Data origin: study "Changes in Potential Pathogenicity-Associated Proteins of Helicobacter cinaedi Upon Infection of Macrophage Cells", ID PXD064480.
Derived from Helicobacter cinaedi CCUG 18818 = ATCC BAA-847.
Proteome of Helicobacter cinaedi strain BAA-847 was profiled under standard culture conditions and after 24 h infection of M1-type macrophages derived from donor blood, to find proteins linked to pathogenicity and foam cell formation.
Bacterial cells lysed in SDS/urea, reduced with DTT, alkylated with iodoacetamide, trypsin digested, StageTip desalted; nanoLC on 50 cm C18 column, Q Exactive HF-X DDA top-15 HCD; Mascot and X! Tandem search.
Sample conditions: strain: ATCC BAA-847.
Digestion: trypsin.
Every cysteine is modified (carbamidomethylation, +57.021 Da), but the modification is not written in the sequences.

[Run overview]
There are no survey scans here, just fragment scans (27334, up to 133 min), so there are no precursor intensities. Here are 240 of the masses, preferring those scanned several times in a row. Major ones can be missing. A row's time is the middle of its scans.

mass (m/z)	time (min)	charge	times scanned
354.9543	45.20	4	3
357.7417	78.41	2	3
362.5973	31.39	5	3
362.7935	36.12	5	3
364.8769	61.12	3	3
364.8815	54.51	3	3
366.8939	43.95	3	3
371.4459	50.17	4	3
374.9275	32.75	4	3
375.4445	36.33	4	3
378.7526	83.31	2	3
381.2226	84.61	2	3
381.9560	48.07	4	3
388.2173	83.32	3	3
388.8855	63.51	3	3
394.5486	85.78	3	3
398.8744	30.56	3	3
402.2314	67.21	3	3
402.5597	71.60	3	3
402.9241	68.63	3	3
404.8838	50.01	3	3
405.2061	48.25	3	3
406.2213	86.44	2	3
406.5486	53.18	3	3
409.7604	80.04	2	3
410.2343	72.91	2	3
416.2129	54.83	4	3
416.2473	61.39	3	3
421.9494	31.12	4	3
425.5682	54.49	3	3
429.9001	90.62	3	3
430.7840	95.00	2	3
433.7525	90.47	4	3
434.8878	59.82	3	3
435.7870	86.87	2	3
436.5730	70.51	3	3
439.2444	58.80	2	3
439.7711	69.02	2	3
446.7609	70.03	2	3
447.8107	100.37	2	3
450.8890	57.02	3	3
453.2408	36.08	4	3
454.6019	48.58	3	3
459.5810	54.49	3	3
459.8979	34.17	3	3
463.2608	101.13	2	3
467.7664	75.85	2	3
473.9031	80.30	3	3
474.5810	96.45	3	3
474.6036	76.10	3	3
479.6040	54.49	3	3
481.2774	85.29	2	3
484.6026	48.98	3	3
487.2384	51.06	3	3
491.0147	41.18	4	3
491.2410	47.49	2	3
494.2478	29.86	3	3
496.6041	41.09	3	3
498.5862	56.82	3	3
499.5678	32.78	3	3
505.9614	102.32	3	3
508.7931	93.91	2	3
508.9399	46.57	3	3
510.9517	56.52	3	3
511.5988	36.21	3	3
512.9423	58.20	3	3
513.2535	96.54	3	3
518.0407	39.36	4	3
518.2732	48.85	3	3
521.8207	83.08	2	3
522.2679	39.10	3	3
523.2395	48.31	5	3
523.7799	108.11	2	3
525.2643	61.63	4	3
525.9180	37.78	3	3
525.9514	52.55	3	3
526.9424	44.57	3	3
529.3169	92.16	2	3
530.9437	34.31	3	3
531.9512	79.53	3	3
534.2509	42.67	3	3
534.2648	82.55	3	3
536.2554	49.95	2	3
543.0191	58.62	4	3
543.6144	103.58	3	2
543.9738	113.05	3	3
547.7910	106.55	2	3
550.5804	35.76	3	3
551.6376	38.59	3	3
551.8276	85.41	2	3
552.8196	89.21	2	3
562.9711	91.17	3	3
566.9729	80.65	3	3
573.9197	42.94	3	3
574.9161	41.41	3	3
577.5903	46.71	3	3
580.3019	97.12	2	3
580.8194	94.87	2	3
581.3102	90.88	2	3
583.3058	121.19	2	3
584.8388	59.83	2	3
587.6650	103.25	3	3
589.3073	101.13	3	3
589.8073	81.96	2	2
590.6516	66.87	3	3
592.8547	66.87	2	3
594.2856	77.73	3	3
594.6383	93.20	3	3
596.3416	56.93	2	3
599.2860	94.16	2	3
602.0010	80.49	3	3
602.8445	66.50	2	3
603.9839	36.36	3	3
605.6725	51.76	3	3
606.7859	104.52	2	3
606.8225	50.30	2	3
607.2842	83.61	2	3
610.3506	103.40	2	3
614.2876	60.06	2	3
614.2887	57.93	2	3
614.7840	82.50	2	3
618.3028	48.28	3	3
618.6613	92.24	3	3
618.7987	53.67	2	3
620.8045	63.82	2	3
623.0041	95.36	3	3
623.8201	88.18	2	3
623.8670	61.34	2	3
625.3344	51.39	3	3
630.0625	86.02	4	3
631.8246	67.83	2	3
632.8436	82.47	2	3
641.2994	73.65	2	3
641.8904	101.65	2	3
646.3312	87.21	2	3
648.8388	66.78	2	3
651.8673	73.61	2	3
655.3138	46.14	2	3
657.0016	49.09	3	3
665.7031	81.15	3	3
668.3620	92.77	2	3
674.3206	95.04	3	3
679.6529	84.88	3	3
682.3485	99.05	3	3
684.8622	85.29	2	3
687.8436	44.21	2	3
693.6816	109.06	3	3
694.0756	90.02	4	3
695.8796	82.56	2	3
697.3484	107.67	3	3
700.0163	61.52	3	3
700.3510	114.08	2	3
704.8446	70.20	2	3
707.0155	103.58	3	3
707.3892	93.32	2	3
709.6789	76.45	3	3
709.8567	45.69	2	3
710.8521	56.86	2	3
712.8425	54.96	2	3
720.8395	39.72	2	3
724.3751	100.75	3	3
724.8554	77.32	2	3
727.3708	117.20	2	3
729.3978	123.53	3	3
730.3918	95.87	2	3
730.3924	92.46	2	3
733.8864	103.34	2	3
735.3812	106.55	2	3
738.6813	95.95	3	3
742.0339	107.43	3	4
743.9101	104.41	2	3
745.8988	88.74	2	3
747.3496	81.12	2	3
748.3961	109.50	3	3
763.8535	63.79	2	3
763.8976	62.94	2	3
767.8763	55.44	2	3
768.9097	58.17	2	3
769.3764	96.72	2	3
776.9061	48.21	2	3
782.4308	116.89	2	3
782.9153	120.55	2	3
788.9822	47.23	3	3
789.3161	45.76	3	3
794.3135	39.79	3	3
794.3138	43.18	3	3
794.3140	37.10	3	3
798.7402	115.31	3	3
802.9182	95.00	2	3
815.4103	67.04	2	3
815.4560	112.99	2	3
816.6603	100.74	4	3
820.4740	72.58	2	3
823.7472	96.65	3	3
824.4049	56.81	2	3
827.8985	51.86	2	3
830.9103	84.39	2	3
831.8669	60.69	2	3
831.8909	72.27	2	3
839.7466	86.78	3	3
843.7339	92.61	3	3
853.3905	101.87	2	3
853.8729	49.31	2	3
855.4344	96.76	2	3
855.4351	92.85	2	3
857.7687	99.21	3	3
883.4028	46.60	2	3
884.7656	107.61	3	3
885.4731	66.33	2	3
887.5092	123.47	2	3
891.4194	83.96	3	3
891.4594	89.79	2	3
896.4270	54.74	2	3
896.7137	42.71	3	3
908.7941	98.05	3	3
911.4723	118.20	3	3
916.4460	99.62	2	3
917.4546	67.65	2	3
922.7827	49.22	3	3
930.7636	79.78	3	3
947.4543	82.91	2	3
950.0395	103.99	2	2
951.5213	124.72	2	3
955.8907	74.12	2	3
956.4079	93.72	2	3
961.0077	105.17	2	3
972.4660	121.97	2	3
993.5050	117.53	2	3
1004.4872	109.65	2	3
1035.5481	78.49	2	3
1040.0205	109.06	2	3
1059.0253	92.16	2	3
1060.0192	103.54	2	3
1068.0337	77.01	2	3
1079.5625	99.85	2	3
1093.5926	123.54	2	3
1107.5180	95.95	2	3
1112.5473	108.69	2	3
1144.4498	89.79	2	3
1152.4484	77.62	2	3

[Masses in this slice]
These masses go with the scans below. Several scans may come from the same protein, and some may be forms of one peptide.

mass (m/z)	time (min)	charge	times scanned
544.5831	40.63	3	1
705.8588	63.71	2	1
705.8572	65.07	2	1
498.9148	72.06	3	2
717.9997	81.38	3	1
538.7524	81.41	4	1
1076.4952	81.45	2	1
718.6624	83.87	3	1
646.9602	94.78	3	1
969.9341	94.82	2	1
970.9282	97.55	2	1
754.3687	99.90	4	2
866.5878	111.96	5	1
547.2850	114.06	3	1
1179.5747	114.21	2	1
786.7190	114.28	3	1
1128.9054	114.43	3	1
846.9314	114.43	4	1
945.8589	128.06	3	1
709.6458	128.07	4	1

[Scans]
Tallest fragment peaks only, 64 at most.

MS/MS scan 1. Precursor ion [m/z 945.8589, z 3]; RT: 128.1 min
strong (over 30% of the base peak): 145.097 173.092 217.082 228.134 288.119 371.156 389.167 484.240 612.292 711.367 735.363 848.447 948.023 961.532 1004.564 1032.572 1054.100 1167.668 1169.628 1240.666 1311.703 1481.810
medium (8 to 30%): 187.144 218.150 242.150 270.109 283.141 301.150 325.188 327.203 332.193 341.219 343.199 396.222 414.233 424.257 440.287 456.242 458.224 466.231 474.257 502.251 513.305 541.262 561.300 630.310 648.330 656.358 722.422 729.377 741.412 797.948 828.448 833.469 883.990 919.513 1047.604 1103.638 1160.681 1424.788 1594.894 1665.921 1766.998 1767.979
Peptide call: TADTIGAVVLGATAIGIAAHAIISSTQNAK (secure, 99%)
Source protein: Hydrogenase-2 small chain (hyaA, A0AAI8QGS2)
Labelled peaks:
a2: 145.097
b2: 173.092
internal-DT: 217.082
y2: 218.150
internal-GAV: 228.134
internal-IGA: 242.150
b3-H2O: 270.109
b3: 288.119
internal-GATA: 301.150
internal-GAVV: 327.203
y3: 332.193
internal-IGAV: 341.219
internal-TIGA: 343.199
b4-H2O: 371.156
b4: 389.167
a5: 474.257
b5-H2O: 484.240
b5: 502.251
b6-H2O: 541.262
y5: 561.300
b7: 630.310
y6: 648.330
y13++: 656.358
b8-H2O: 711.367
b8: 729.377
y7: 735.363
y15++: 741.412
y16++: 797.948
b9: 828.448
y17++: 833.469
y8: 848.447
y18++: 883.990
y19++: 919.513
y20++: 948.023
y9: 961.532
y21++: 1004.564
y10: 1032.572
y22++: 1054.100
y23++: 1103.638
y25++: 1167.668
y11: 1169.628
y12: 1240.666
y13: 1311.703
y14: 1424.788
y15: 1481.810
y16: 1594.894
y17: 1665.921

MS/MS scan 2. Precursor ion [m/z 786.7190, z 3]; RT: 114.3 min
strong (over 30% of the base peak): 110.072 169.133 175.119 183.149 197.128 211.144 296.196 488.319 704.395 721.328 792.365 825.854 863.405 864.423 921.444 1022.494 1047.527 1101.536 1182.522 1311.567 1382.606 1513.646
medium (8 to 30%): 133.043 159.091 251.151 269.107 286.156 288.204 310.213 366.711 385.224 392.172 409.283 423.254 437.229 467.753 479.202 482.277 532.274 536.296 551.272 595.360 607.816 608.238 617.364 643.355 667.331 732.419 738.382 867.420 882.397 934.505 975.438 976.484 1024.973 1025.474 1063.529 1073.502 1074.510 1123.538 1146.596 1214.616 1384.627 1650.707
Peptide call: LPVVWLHMAECTGCSESLLR (secure, 99%)
Source protein: Hydrogenase-2 small chain (hyaA, A0AAI8QGS2)
Labelled peaks:
Imm-H: 110.072
Imm-C(cam): 133.043
Imm-W: 159.091
internal-PV-CO: 169.133
y1: 175.119
a2: 183.149
internal-PV: 197.128
b2: 211.144
internal-LH: 251.151
internal-HM: 269.107
internal-VW: 286.156
y2: 288.204
internal-PVV: 296.196
b3: 310.213
internal-VVW: 385.224
b4: 409.283
b7++: 423.254
internal-WLH: 437.229
internal-PVVW: 482.277
y4: 488.319
internal-VWLH: 536.296
b5: 595.360
y5: 617.364
y6: 704.395
internal-PVVWLH: 732.419
y14++: 825.854
y7: 864.423
y15++: 882.397
y8: 921.444
y16++: 975.438
y9: 1022.494
y17++: 1024.973
y17++ 13C: 1025.474
y18++: 1074.510
y10: 1182.522
y11: 1311.567
y12: 1382.606
y13: 1513.646
y14: 1650.707
Another precursor seems to contribute: MRELITGGNELVALAAIESGCR (3+, m/z 787.41): y3 392.172, y4 479.202, y6 721.328, y7 792.365, y8 863.405, y9 976.484, y10 1047.527, b10 1101.536, y11 1146.596, b11 1214.616

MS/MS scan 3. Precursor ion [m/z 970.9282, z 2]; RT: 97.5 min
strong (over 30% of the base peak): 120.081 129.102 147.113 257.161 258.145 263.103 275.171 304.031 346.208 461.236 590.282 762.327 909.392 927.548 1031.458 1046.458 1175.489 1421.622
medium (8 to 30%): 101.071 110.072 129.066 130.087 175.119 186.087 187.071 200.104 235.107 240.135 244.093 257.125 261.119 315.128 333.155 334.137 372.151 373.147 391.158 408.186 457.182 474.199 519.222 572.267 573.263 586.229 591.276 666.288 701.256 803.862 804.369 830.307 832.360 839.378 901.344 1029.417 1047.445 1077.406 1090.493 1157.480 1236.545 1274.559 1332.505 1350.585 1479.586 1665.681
Peptide call: FDAGQFVEHFGDEN(deam)AQK as its M+1 isotope (probable, 90%)
Source protein: Hydrogenase-2 small chain (hyaA, A0AAI8QGS2)
Labelled peaks:
Imm-Q: 101.071
Imm-H: 110.072
Imm-F: 120.081
internal-AG: 129.066
y1-H2O: 129.102
y1-NH3: 130.087
y1: 147.113
internal-GQ: 186.087
internal-DA: 187.071
internal-AQ: 200.104
a2: 235.107
internal-DAG: 244.093
internal-AGQ: 257.125
y2-H2O: 257.161
y2-NH3: 258.145
b2: 263.103
y2: 275.171
internal-N(deam)AQ: 315.128
internal-GQF: 333.155
b3: 334.137
y3: 346.208
internal-DAGQ: 372.151
b4-H2O: 373.147
b4: 391.158
internal-HFGD: 457.182
y4: 461.236
b5: 519.222
y5-H2O: 572.267
y5-NH3: 573.263
y5: 590.282
b6: 666.288
y7: 762.327
y14++: 803.862
y14++ 13C: 804.369
y15++: 839.378
y8: 909.392
y9-NH3: 1029.417
b9: 1031.458
y9: 1046.458
y10-H2O: 1157.480
y10: 1175.489
y11: 1274.559
b12: 1350.585
y12: 1421.622
b15: 1665.681

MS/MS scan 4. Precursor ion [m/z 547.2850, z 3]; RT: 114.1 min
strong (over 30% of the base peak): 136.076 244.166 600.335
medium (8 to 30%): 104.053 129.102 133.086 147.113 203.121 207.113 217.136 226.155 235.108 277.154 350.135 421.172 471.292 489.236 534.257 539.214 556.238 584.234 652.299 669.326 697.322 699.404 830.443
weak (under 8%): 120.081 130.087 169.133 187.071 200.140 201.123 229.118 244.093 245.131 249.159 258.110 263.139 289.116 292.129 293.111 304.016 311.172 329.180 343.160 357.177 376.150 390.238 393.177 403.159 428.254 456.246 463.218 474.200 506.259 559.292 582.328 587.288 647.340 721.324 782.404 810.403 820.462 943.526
Peptide call: YAGEYILMVEGGIPK (secure, 99%)
Source protein: Hydrogenase-2 small chain (hyaA, A0AAI8QGS2)
Labelled peaks:
Imm-M: 104.053
y1-H2O: 129.102
y1-NH3: 130.087
Imm-Y: 136.076
y1: 147.113
internal-GE: 187.071
internal-VE-CO: 201.123
a2: 207.113
internal-LM-CO: 217.136
y2-H2O: 226.155
internal-VE: 229.118
b2: 235.108
internal-EGG: 244.093
y2: 244.166
internal-LM: 245.131
internal-YI-CO: 249.159
internal-AGE: 258.110
internal-YI: 277.154
b3: 292.129
internal-EY: 293.111
internal-VEGG: 343.160
internal-GEY: 350.135
internal-EGGI: 357.177
internal-YIL: 390.238
a4: 393.177
b4-H2O: 403.159
b4: 421.172
internal-GEYI: 463.218
y5: 471.292
a5: 556.238
y6-H2O: 582.328
b5: 584.234
y6: 600.335
a6: 669.326
b6: 697.322
y7: 699.404
a7: 782.404
b7: 810.403
y8: 830.443
y9: 943.526

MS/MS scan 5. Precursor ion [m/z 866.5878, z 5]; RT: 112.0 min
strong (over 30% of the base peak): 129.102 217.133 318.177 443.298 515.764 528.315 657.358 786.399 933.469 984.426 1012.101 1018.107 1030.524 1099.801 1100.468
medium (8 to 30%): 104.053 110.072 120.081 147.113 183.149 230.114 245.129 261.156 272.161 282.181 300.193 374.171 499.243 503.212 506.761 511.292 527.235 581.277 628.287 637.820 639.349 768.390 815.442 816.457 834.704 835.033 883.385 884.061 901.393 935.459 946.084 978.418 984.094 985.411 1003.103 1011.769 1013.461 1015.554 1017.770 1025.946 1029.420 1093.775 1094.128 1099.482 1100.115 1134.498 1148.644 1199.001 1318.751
Peptide call: FNQHTSWPIQAGHGCIGCSEPHFWDTMNPFEEPIGNK as its M+3 isotope (favoured, 80%) or FNQHTSWPIQAGHGCIGCSEPHFWDTMN(deam)PFEEPIGNK as its M+2 isotope (outside chance, 5%)
Source protein: Hydrogenase-2 small chain (hyaA, A0AAI8QGS2)
Labelled peaks, assuming the first:
Imm-M: 104.053
Imm-H: 110.072
Imm-F: 120.081
y1-H2O: 129.102
y1: 147.113
internal-PF-CO: 217.133
internal-PF: 245.129
y2: 261.156
y3: 318.177
internal-PFE: 374.171
a4: 499.243
internal-PFEE: 503.212
y9-H2O++: 506.761
y5-NH3: 511.292
y9++: 515.764
b4: 527.235
y5: 528.315
b5: 628.287
y6-H2O: 639.349
y6: 657.358
y7-H2O: 768.390
y7: 786.399
b22+++: 834.704
b22+++ 13C: 835.033
b7-H2O: 883.385
b7: 901.393
y8: 933.469
b25+++: 984.094
b25+++ 13C: 984.426
b26+++: 1017.770
b26+++ 13C: 1018.107
y9: 1030.524
b28+++: 1099.482
b20++: 1134.498

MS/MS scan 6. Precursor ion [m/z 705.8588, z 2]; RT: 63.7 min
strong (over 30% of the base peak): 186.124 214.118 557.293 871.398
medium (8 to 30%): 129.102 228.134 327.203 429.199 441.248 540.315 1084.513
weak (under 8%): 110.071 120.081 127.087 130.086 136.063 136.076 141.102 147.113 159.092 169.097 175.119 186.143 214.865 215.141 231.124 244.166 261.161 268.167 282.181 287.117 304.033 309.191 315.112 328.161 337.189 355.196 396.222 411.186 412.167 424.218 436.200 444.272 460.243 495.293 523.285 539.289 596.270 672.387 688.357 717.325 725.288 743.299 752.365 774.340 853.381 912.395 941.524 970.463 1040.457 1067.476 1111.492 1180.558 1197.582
Peptide call: NVINVPGCPPSEK (secure, 99%)
Source protein: Hydrogenase-2 small chain (hyaA, A0AAI8QGS2)
Labelled peaks:
y1-H2O: 129.102
y1-NH3: 130.086
y1: 147.113
a2: 186.124
b2: 214.118
internal-IN: 228.134
b3-H2O: 309.191
internal-PGC: 315.112
b3: 327.203
internal-PPSE: 411.186
internal-PGCP: 412.167
b4-NH3: 424.218
y8++: 436.200
b4: 441.248
y4: 460.243
b5-NH3: 523.285
y5-H2O: 539.289
b5: 540.315
y5: 557.293
y6: 717.325
y7: 774.340
y8-H2O: 853.381
y8: 871.398
y9: 970.463
y10-NH3: 1067.476
y10: 1084.513
y11-NH3: 1180.558
y11: 1197.582

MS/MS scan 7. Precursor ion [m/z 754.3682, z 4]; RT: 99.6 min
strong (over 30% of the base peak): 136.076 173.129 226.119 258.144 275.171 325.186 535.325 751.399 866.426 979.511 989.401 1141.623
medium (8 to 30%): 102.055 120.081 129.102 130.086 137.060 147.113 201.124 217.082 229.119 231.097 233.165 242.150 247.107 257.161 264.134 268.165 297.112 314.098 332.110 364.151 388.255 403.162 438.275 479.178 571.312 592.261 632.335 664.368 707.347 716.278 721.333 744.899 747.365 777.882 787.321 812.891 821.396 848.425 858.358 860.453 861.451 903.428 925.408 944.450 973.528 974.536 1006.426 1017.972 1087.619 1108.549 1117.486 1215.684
Peptide call: no reliable match

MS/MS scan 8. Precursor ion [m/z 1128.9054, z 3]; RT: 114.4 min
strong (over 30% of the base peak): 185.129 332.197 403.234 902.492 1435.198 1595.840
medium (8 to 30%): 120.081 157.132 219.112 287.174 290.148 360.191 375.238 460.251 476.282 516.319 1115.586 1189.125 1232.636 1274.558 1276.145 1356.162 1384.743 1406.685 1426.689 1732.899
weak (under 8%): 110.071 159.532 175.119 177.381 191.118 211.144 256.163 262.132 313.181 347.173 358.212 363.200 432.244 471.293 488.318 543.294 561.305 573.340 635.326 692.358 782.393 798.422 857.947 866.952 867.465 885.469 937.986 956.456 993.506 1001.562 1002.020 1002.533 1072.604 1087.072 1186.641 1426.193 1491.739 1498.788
Peptide call: AIFAIGTCSSFGGIQAAHPNPTNAVPLSEITSR (secure, 99%)
Source protein: Hydrogenase-2 small chain (hyaA, A0AAI8QGS2)
Labelled peaks:
Imm-H: 110.071
Imm-F: 120.081
a2: 157.132
y1: 175.119
b2: 185.129
internal-FA-CO: 191.118
internal-PL: 211.144
internal-FA: 219.112
b3: 332.197
y3: 363.200
a4: 375.238
b4: 403.234
y4: 476.282
b5: 516.319
b6: 573.340
y6: 692.358
y15++: 798.422
y16-H2O++: 857.947
y16++: 866.952
y8-NH3: 885.469
y8: 902.492
y18++: 937.986
y19-NH3++: 993.506
y9: 1001.562
y19++: 1002.020
y10: 1072.604
y21++: 1087.072
y22++: 1115.586
y11: 1186.641
y23++: 1189.125
y24++: 1232.636
y25++: 1276.145
y26++: 1356.162
y13: 1384.743
y27++: 1406.685
y28-H2O++: 1426.193
y28-NH3++: 1426.689
y28++: 1435.198
y29++: 1491.739
y14: 1498.788
y15: 1595.840
y16: 1732.899

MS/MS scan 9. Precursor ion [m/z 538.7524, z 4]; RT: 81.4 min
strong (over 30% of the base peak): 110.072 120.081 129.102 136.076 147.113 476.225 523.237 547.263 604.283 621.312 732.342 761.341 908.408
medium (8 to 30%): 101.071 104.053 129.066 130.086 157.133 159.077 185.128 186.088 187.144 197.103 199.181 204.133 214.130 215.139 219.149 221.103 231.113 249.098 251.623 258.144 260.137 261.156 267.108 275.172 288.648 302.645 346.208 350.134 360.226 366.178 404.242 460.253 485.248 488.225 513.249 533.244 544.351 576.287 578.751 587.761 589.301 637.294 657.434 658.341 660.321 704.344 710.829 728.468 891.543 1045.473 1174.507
Peptide call: GRFDAGQFVEHFGDENAQK (secure, 99%)
Source protein: Hydrogenase-2 small chain (hyaA, A0AAI8QGS2)
Labelled peaks:
Imm-Q: 101.071
Imm-H: 110.072
Imm-F: 120.081
internal-AG: 129.066
y1-H2O: 129.102
y1-NH3: 130.086
y1: 147.113
internal-GQ: 186.088
b2-NH3: 197.103
b2: 214.130
internal-EH-H2O: 249.098
y2-NH3: 258.144
internal-EH: 267.108
y2: 275.172
b6++: 302.645
y3: 346.208
internal-VEH: 366.178
y4: 460.253
b4: 476.225
internal-FVEH: 513.249
y9++: 523.237
b5: 547.263
a6: 576.287
y10-H2O++: 578.751
y10++: 587.761
y5: 589.301
b6: 604.283
y11++: 637.294
a7: 704.344
y12++: 710.829
b7: 732.342
y7: 761.341
y8: 908.408
y9: 1045.473
y10: 1174.507

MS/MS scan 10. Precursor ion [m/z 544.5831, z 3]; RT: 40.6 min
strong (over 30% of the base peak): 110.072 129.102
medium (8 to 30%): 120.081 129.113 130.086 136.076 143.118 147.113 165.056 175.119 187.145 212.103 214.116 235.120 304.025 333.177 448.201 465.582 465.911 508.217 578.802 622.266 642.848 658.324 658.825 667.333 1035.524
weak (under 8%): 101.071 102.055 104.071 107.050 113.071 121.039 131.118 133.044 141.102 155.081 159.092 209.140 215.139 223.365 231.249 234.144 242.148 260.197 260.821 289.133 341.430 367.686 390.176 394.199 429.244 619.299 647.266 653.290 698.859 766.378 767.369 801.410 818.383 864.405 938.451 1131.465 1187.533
Peptide call: VGCKGPYTFNNCSK (favoured, 80%)
Source protein: Hydrogenase-2 small chain (hyaA, A0AAI8QGS2), if the peptide is right
Labelled peaks:
Imm-F: 120.081
a2: 129.102
y1-NH3: 130.086
Imm-C(cam): 133.044
Imm-Y: 136.076
y1: 147.113
y2: 234.144
a3: 289.133
y4: 508.217
y5: 622.266
y10: 1187.533

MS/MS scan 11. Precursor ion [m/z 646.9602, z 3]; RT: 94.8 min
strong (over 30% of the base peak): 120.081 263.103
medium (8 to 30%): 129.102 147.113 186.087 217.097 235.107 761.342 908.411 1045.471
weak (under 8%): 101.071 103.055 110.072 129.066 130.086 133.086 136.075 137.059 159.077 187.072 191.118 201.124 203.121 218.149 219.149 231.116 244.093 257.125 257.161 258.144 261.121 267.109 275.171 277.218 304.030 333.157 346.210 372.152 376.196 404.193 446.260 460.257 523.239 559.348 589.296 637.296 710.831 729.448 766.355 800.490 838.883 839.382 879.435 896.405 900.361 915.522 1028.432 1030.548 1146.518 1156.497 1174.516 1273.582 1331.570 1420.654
Relative to scan 9, this peptide measures about 213.12 Da lighter. Shared peaks include that scan's y5, y7, y8, y9, y9++, y10, y11++ and y12++. Moved by the same mass: scan 9's b4 to 263.103 (b2 here).
Peptide call: FDAGQFVEHFGDENAQK (secure, 99%)
Source protein: Hydrogenase-2 small chain (hyaA, A0AAI8QGS2)
Labelled peaks:
Imm-Q: 101.071
Imm-H: 110.072
Imm-F: 120.081
internal-AG: 129.066
y1-H2O: 129.102
y1-NH3: 130.086
y1: 147.113
internal-DA-CO: 159.077
internal-GQ: 186.087
internal-DA: 187.072
a2: 235.107
internal-EN: 244.093
internal-AGQ: 257.125
y2-H2O: 257.161
y2-NH3: 258.144
b2: 263.103
internal-EH: 267.109
y2: 275.171
internal-GQF: 333.157
y3: 346.210
internal-DAGQ: 372.152
internal-AGQF: 404.193
y4: 460.257
y9++: 523.239
y5: 589.296
y11++: 637.296
y12++: 710.831
y7: 761.342
y13-NH3++: 766.355
y15++: 838.883
y15++ 13C: 839.382
y16++: 896.405
y8: 908.411
y9-NH3: 1028.432
y9: 1045.471
y10-H2O: 1156.497
y10: 1174.516
y11: 1273.582
y12: 1420.654

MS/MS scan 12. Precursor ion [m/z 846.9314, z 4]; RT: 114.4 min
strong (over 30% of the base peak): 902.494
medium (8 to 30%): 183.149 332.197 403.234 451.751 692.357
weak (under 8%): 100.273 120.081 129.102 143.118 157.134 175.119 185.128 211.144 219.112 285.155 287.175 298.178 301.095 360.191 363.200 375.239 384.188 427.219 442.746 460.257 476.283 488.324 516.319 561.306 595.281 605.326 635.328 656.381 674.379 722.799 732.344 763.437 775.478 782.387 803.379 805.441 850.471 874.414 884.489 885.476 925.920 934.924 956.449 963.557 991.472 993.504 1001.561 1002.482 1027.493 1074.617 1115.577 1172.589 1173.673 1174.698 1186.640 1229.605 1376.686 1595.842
Same neutral mass as scan 8, in a different charge state and at about the same time. The peaks in common include that scan's y3, y4, y6, y8, y9, y11, y15 and y22++.
Peptide call: AIFAIGTCSSFGGIQAAHPNPTNAVPLSEITSR (secure, 99%)
Source protein: Hydrogenase-2 small chain (hyaA, A0AAI8QGS2)
Labelled peaks:
Imm-F: 120.081
a2: 157.134
y1: 175.119
internal-PL-CO: 183.149
b2: 185.128
internal-PL: 211.144
internal-FA: 219.112
internal-NAV: 285.155
internal-PLS: 298.178
b3: 332.197
y3: 363.200
a4: 375.239
internal-PTNA: 384.188
b4: 403.234
internal-PLSE: 427.219
y8-H2O++: 442.746
y8++: 451.751
y4: 476.283
a5: 488.324
b5: 516.319
internal-PNPTNA: 595.281
y5: 605.326
b7-H2O: 656.381
b7: 674.379
y6: 692.357
y7: 805.441
y8-H2O: 884.489
y8-NH3: 885.476
y8: 902.494
y19-NH3++: 993.504
y9: 1001.561
y22++: 1115.577
y11: 1186.640
y15: 1595.842

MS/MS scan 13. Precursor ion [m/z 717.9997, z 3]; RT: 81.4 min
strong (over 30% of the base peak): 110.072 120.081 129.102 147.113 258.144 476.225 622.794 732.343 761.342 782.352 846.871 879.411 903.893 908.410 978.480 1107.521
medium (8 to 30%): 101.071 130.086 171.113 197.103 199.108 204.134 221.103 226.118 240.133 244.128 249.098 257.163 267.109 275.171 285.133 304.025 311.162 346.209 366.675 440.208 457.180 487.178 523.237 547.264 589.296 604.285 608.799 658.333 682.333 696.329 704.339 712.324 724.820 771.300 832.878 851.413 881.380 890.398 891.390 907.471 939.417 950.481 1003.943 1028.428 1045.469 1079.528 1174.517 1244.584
Same neutral mass as scan 9, at another charge and at about the same time. Shared peaks include that scan's y2, y3, y5, y7, y8, y9, y9++ and y10.
Peptide call: GRFDAGQFVEHFGDENAQK (secure, 99%)
Source protein: Hydrogenase-2 small chain (hyaA, A0AAI8QGS2)
Labelled peaks:
Imm-Q: 101.071
Imm-H: 110.072
Imm-F: 120.081
y1-H2O: 129.102
y1-NH3: 130.086
y1: 147.113
b2-NH3: 197.103
internal-EH-H2O: 249.098
y2-H2O: 257.163
y2-NH3: 258.144
internal-EH: 267.109
y2: 275.171
internal-HF: 285.133
y3: 346.209
b7++: 366.675
b8++: 440.208
internal-HFGD: 457.180
b4: 476.225
y9++: 523.237
b5: 547.264
y5: 589.296
b6: 604.285
b11++: 622.794
b12++: 696.329
parent-NH3+++: 712.324
b7: 732.343
y7: 761.342
b14++: 782.352
b15++: 846.871
a8: 851.413
b8: 879.411
y8-H2O: 890.398
y8-NH3: 891.390
b16++: 903.893
y8: 908.410
b17++: 939.417
a9: 950.481
b9: 978.480
y9: 1045.469
a10: 1079.528
b10: 1107.521
y10: 1174.517
b11: 1244.584

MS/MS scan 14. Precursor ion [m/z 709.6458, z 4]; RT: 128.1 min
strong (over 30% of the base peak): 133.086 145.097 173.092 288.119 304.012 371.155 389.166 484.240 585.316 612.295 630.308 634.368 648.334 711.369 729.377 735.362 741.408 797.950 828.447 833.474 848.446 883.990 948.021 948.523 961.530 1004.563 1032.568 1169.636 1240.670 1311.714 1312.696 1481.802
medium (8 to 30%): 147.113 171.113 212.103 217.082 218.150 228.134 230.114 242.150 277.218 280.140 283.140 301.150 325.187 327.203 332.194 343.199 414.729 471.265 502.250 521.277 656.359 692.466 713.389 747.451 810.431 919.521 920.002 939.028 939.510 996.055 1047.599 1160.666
The same neutral mass as scan 1, in a different charge state and at about the same time. Recurring here: scan 1's y15, y15++, y16++, y17++, y18++, y19++, y20++ and y21++.
Peptide call: TADTIGAVVLGATAIGIAAHAIISSTQNAK (secure, 99%)
Source protein: Hydrogenase-2 small chain (hyaA, A0AAI8QGS2)
Labelled peaks:
a2: 145.097
y1: 147.113
internal-IG: 171.113
b2: 173.092
internal-TQ-H2O: 212.103
internal-DT: 217.082
y2: 218.150
internal-GAV: 228.134
internal-TQ: 230.114
internal-IGA: 242.150
internal-AAH: 280.140
b3: 288.119
internal-GATA: 301.150
internal-GAVV: 327.203
y3: 332.194
internal-TIGA: 343.199
b4-H2O: 371.155
b4: 389.166
b5-H2O: 484.240
b5: 502.250
y11++: 585.316
b7-H2O: 612.295
b7: 630.308
y6: 648.334
y13++: 656.359
b8-H2O: 711.369
b8: 729.377
y7: 735.362
y15++: 741.408
y16++: 797.950
b9-H2O: 810.431
b9: 828.447
y17++: 833.474
y8: 848.446
y18++: 883.990
y19++: 919.521
y20-NH3++: 939.510
y20++: 948.021
y20++ 13C: 948.523
y9: 961.530
y21-NH3++: 996.055
y21++: 1004.563
y10: 1032.568
y11: 1169.636
y12: 1240.670
y13: 1311.714
y15: 1481.802

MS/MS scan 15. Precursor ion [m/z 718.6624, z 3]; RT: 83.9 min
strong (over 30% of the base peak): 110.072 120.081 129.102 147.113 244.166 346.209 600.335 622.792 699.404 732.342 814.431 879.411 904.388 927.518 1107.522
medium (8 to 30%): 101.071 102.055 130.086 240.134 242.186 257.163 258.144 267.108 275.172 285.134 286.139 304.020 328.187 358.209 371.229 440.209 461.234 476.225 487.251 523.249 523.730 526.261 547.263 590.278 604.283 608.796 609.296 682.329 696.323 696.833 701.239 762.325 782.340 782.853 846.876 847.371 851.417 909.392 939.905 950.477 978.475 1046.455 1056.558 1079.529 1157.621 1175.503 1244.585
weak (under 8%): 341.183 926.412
Peptide call: GRFDAGQFVEHFGDEN(deam)AQK as its M+1 isotope (probable, 90%)
Source protein: Hydrogenase-2 small chain (hyaA, A0AAI8QGS2)
Labelled peaks:
Imm-Q: 101.071
Imm-E: 102.055
Imm-H: 110.072
Imm-F: 120.081
y1-H2O: 129.102
y1-NH3: 130.086
y1: 147.113
y2-H2O: 257.163
y2-NH3: 258.144
internal-EH: 267.108
y2: 275.172
internal-HF: 285.134
y3: 346.209
b8++: 440.209
y4: 461.234
b4: 476.225
y9++: 523.730
b5: 547.263
y5: 590.278
b6: 604.283
b11++: 622.792
b12++: 696.323
b7: 732.342
y7: 762.325
b15++: 846.876
b15++ 13C: 847.371
a8: 851.417
b8: 879.411
b16++: 904.388
y8: 909.392
b17++: 939.905
b9: 978.475
y9: 1046.455
a10: 1079.529
b10: 1107.522
y10: 1175.503
b11: 1244.585

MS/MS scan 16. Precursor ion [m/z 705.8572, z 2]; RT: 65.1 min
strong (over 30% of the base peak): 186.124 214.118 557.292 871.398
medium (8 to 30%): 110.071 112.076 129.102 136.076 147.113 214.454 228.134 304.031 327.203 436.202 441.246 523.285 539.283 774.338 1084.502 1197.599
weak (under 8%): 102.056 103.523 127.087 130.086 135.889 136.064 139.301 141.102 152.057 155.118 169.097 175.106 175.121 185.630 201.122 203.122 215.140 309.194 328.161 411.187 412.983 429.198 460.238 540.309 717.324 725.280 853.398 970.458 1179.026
The same precursor as scan 6. The peaks in common include that scan's y5, y6, y7, y8, y8++, y9, y10 and y11.
Peptide call: NVINVPGCPPSEK (secure, 99%)
Source protein: Hydrogenase-2 small chain (hyaA, A0AAI8QGS2)
Labelled peaks:
Imm-E: 102.056
y1-H2O: 129.102
y1-NH3: 130.086
y1: 147.113
a2: 186.124
b2: 214.118
internal-IN: 228.134
b3-H2O: 309.194
b3: 327.203
internal-PPSE: 411.187
y8++: 436.202
b4: 441.246
y4: 460.238
b5-NH3: 523.285
y5-H2O: 539.283
b5: 540.309
y5: 557.292
y6: 717.324
y7: 774.338
y8-H2O: 853.398
y8: 871.398
y9: 970.458
y10: 1084.502
y11: 1197.599

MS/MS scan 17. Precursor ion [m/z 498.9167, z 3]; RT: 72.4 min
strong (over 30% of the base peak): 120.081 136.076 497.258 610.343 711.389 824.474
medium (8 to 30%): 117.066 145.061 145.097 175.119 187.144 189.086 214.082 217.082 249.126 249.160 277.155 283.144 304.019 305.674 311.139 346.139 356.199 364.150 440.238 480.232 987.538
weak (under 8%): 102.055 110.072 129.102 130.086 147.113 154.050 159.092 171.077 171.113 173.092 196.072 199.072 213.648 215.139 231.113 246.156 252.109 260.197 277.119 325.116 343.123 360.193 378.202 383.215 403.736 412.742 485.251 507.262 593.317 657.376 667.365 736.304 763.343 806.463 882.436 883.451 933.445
Peptide call: GSSEFYLTIGGHAR (secure, 99%)
Source protein: Hydrogenase-2 small chain (hyaA, A0AAI8QGS2)
Labelled peaks:
Imm-E: 102.055
Imm-H: 110.072
a2: 117.066
Imm-F: 120.081
Imm-Y: 136.076
b2: 145.061
internal-IG: 171.113
y1: 175.119
internal-LT-CO: 187.144
internal-SE-CO: 189.086
internal-SE-H2O: 199.072
b3-H2O: 214.082
internal-LT: 215.139
internal-SE: 217.082
y2: 246.156
internal-EF-CO: 249.126
internal-YL-CO: 249.160
internal-GGH: 252.109
internal-EF: 277.119
internal-YL: 277.155
internal-FY-CO: 283.144
y6++: 305.674
internal-FY: 311.139
b4-H2O: 343.123
internal-SEF-H2O: 346.139
y7++: 356.199
internal-YLT-H2O: 360.193
internal-SEF: 364.150
internal-YLT: 378.202
y3: 383.215
y8-H2O++: 403.736
y8++: 412.742
y4: 440.238
y5-NH3: 480.232
y5: 497.258
y6-NH3: 593.317
y6: 610.343
y7: 711.389
y8-H2O: 806.463
y8: 824.474
y9: 987.538

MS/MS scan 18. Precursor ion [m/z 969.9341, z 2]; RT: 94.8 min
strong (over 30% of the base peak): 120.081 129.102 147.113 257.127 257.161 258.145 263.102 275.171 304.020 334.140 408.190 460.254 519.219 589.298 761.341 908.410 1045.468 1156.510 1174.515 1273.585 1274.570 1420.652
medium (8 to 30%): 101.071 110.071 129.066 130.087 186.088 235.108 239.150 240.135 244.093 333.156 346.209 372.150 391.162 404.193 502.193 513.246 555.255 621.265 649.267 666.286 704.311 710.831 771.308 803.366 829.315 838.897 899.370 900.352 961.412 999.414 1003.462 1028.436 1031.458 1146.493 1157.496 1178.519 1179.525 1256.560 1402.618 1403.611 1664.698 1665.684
Same neutral mass as scan 11, in a different charge state and at about the same time. Shared peaks include that scan's y7, y8, y9, y10, y11, y12, y12++ and y15++.
Peptide call: FDAGQFVEHFGDENAQK (secure, 99%)
Source protein: Hydrogenase-2 small chain (hyaA, A0AAI8QGS2)
Labelled peaks:
Imm-Q: 101.071
Imm-H: 110.071
Imm-F: 120.081
internal-AG: 129.066
y1-H2O: 129.102
y1-NH3: 130.087
y1: 147.113
internal-GQ: 186.088
a2: 235.108
internal-EN: 244.093
internal-AGQ: 257.127
y2-H2O: 257.161
y2-NH3: 258.145
b2: 263.102
y2: 275.171
internal-GQF: 333.156
b3: 334.140
y3: 346.209
internal-DAGQ: 372.150
b4: 391.162
internal-AGQF: 404.193
y4: 460.254
b5-NH3: 502.193
internal-FVEH: 513.246
b5: 519.219
y5: 589.298
b6-NH3: 649.267
b6: 666.286
y6: 704.311
y12++: 710.831
y7: 761.341
y14++: 803.366
y15++: 838.897
y8: 908.410
parent-NH3++: 961.412
a9: 1003.462
y9-NH3: 1028.436
b9: 1031.458
y9: 1045.468
y10-H2O: 1156.510
y10-NH3: 1157.496
y10: 1174.515
b10: 1178.519
b10 13C: 1179.525
y11-NH3: 1256.560
y11: 1273.585
y12-NH3: 1403.611
y12: 1420.652
b15: 1664.698

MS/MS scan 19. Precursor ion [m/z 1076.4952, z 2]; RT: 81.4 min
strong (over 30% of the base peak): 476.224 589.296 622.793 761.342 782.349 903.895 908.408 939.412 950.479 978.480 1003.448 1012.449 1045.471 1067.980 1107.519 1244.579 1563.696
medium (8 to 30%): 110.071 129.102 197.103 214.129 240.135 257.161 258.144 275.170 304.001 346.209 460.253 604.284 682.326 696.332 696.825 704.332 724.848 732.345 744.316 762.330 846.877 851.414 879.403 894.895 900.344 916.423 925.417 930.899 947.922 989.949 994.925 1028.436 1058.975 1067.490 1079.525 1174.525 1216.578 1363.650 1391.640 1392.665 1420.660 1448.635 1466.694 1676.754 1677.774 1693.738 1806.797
The same neutral mass as scan 13, in a different charge state and at about the same time. Recurring here: that scan's b17++, y2, y3, y5, y7, y8, y9 and y10.
Peptide call: GRFDAGQFVEHFGDENAQK (secure, 99%)
Source protein: Hydrogenase-2 small chain (hyaA, A0AAI8QGS2)
Labelled peaks:
Imm-H: 110.071
y1-H2O: 129.102
b2-NH3: 197.103
b2: 214.129
y2-H2O: 257.161
y2-NH3: 258.144
y2: 275.170
y3: 346.209
y4: 460.253
b4: 476.224
y5: 589.296
b6: 604.284
b11++: 622.793
b12++: 696.332
y6: 704.332
b13++: 724.848
b7: 732.345
y7-NH3: 744.316
y7: 761.342
b14++: 782.349
b15++: 846.877
a8: 851.414
b8: 879.403
b16-H2O++: 894.895
b16++: 903.895
y8: 908.408
b17-NH3++: 930.899
b17++: 939.412
a9: 950.479
b9: 978.480
b18-NH3++: 994.925
b18++: 1003.448
y9-NH3: 1028.436
y9: 1045.471
parent-H2O++: 1067.490
parent-NH3++: 1067.980
a10: 1079.525
b10: 1107.519
y10: 1174.525
a11: 1216.578
b11: 1244.579
a12: 1363.650
b12: 1391.640
y12: 1420.660
b14: 1563.696
y15: 1676.754
b16: 1806.797

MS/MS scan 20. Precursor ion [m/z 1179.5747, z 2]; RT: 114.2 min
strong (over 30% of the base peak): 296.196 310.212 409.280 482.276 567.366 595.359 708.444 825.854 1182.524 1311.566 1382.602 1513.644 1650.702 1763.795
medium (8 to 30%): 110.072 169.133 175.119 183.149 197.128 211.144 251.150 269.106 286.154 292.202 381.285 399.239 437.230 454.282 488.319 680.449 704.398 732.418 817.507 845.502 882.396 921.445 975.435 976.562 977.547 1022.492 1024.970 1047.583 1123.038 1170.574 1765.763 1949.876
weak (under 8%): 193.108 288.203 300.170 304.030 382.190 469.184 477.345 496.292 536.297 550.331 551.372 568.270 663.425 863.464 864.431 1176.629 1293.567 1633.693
Same neutral mass as scan 2, in a different charge state and at about the same time. The peaks in common include scan 2's y11, y12, y13, y14, y14++, y15++, y16++ and y17++.
Peptide call: LPVVWLHMAECTGCSESLLR (secure, 99%)
Source protein: Hydrogenase-2 small chain (hyaA, A0AAI8QGS2)
Labelled peaks:
Imm-H: 110.072
internal-PV-CO: 169.133
y1: 175.119
a2: 183.149
internal-PV: 197.128
b2: 211.144
internal-LH: 251.150
internal-HM: 269.106
internal-VW: 286.154
y2: 288.203
b3-H2O: 292.202
internal-PVV: 296.196
internal-WL: 300.170
b3: 310.212
a4: 381.285
internal-LHM: 382.190
internal-VWL: 399.239
b4: 409.280
internal-WLH: 437.230
internal-HMAE: 469.184
internal-PVVW: 482.276
y4: 488.319
internal-VWLH: 536.297
a5: 567.366
internal-WLHM: 568.270
b5: 595.359
a6: 680.449
y6: 704.398
b6: 708.444
internal-PVVWLH: 732.418
a7: 817.507
y14++: 825.854
b7: 845.502
y7: 864.431
y15++: 882.396
y8: 921.445
y16++: 975.435
y9: 1022.492
y17++: 1024.970
b9: 1047.583
y19++: 1123.038
parent-H2O++: 1170.574
b10: 1176.629
y10: 1182.524
y11: 1311.566
y12: 1382.602
y13: 1513.644
y14: 1650.702
y15: 1763.795
y16: 1949.876

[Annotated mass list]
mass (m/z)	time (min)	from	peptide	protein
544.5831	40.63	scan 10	VGCKGPYTFNNCSK (uncertain)	hyaA, if the peptide is right
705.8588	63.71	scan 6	NVINVPGCPPSEK	hyaA
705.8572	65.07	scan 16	NVINVPGCPPSEK	hyaA
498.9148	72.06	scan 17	GSSEFYLTIGGHAR	hyaA
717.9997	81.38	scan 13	GRFDAGQFVEHFGDENAQK	hyaA
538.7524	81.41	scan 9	GRFDAGQFVEHFGDENAQK	hyaA
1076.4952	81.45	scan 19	GRFDAGQFVEHFGDENAQK	hyaA
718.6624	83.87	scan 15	GRFDAGQFVEHFGDEN(deam)AQK as its M+1 isotope	hyaA
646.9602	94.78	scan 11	FDAGQFVEHFGDENAQK	hyaA
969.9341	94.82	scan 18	FDAGQFVEHFGDENAQK	hyaA
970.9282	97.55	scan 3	FDAGQFVEHFGDEN(deam)AQK as its M+1 isotope	hyaA
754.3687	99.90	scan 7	unknown	-
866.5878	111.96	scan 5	FNQHTSWPIQAGHGCIGCSEPHFWDTMNPFEEPIGNK as its M+3 isotope (uncertain)	hyaA
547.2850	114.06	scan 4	YAGEYILMVEGGIPK	hyaA
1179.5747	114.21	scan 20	LPVVWLHMAECTGCSESLLR	hyaA
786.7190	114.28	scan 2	LPVVWLHMAECTGCSESLLR	hyaA
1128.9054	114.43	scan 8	AIFAIGTCSSFGGIQAAHPNPTNAVPLSEITSR	hyaA
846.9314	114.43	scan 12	AIFAIGTCSSFGGIQAAHPNPTNAVPLSEITSR	hyaA
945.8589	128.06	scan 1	TADTIGAVVLGATAIGIAAHAIISSTQNAK	hyaA
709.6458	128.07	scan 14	TADTIGAVVLGATAIGIAAHAIISSTQNAK	hyaA

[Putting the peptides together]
- Scans 1, 2, 3, 4, 5, 6, 8, 9, 11, 12, 13, 14, 15, 16, 17, 18, 19 and 20: 9 peptides of Hydrogenase-2 small chain (hyaA, A0AAI8QGS2). These scans cover residues 78-97, 138-166, 181-226, 266-284, 307-343 and 357-386 of its 386 residues. Scan 10 may belong here too.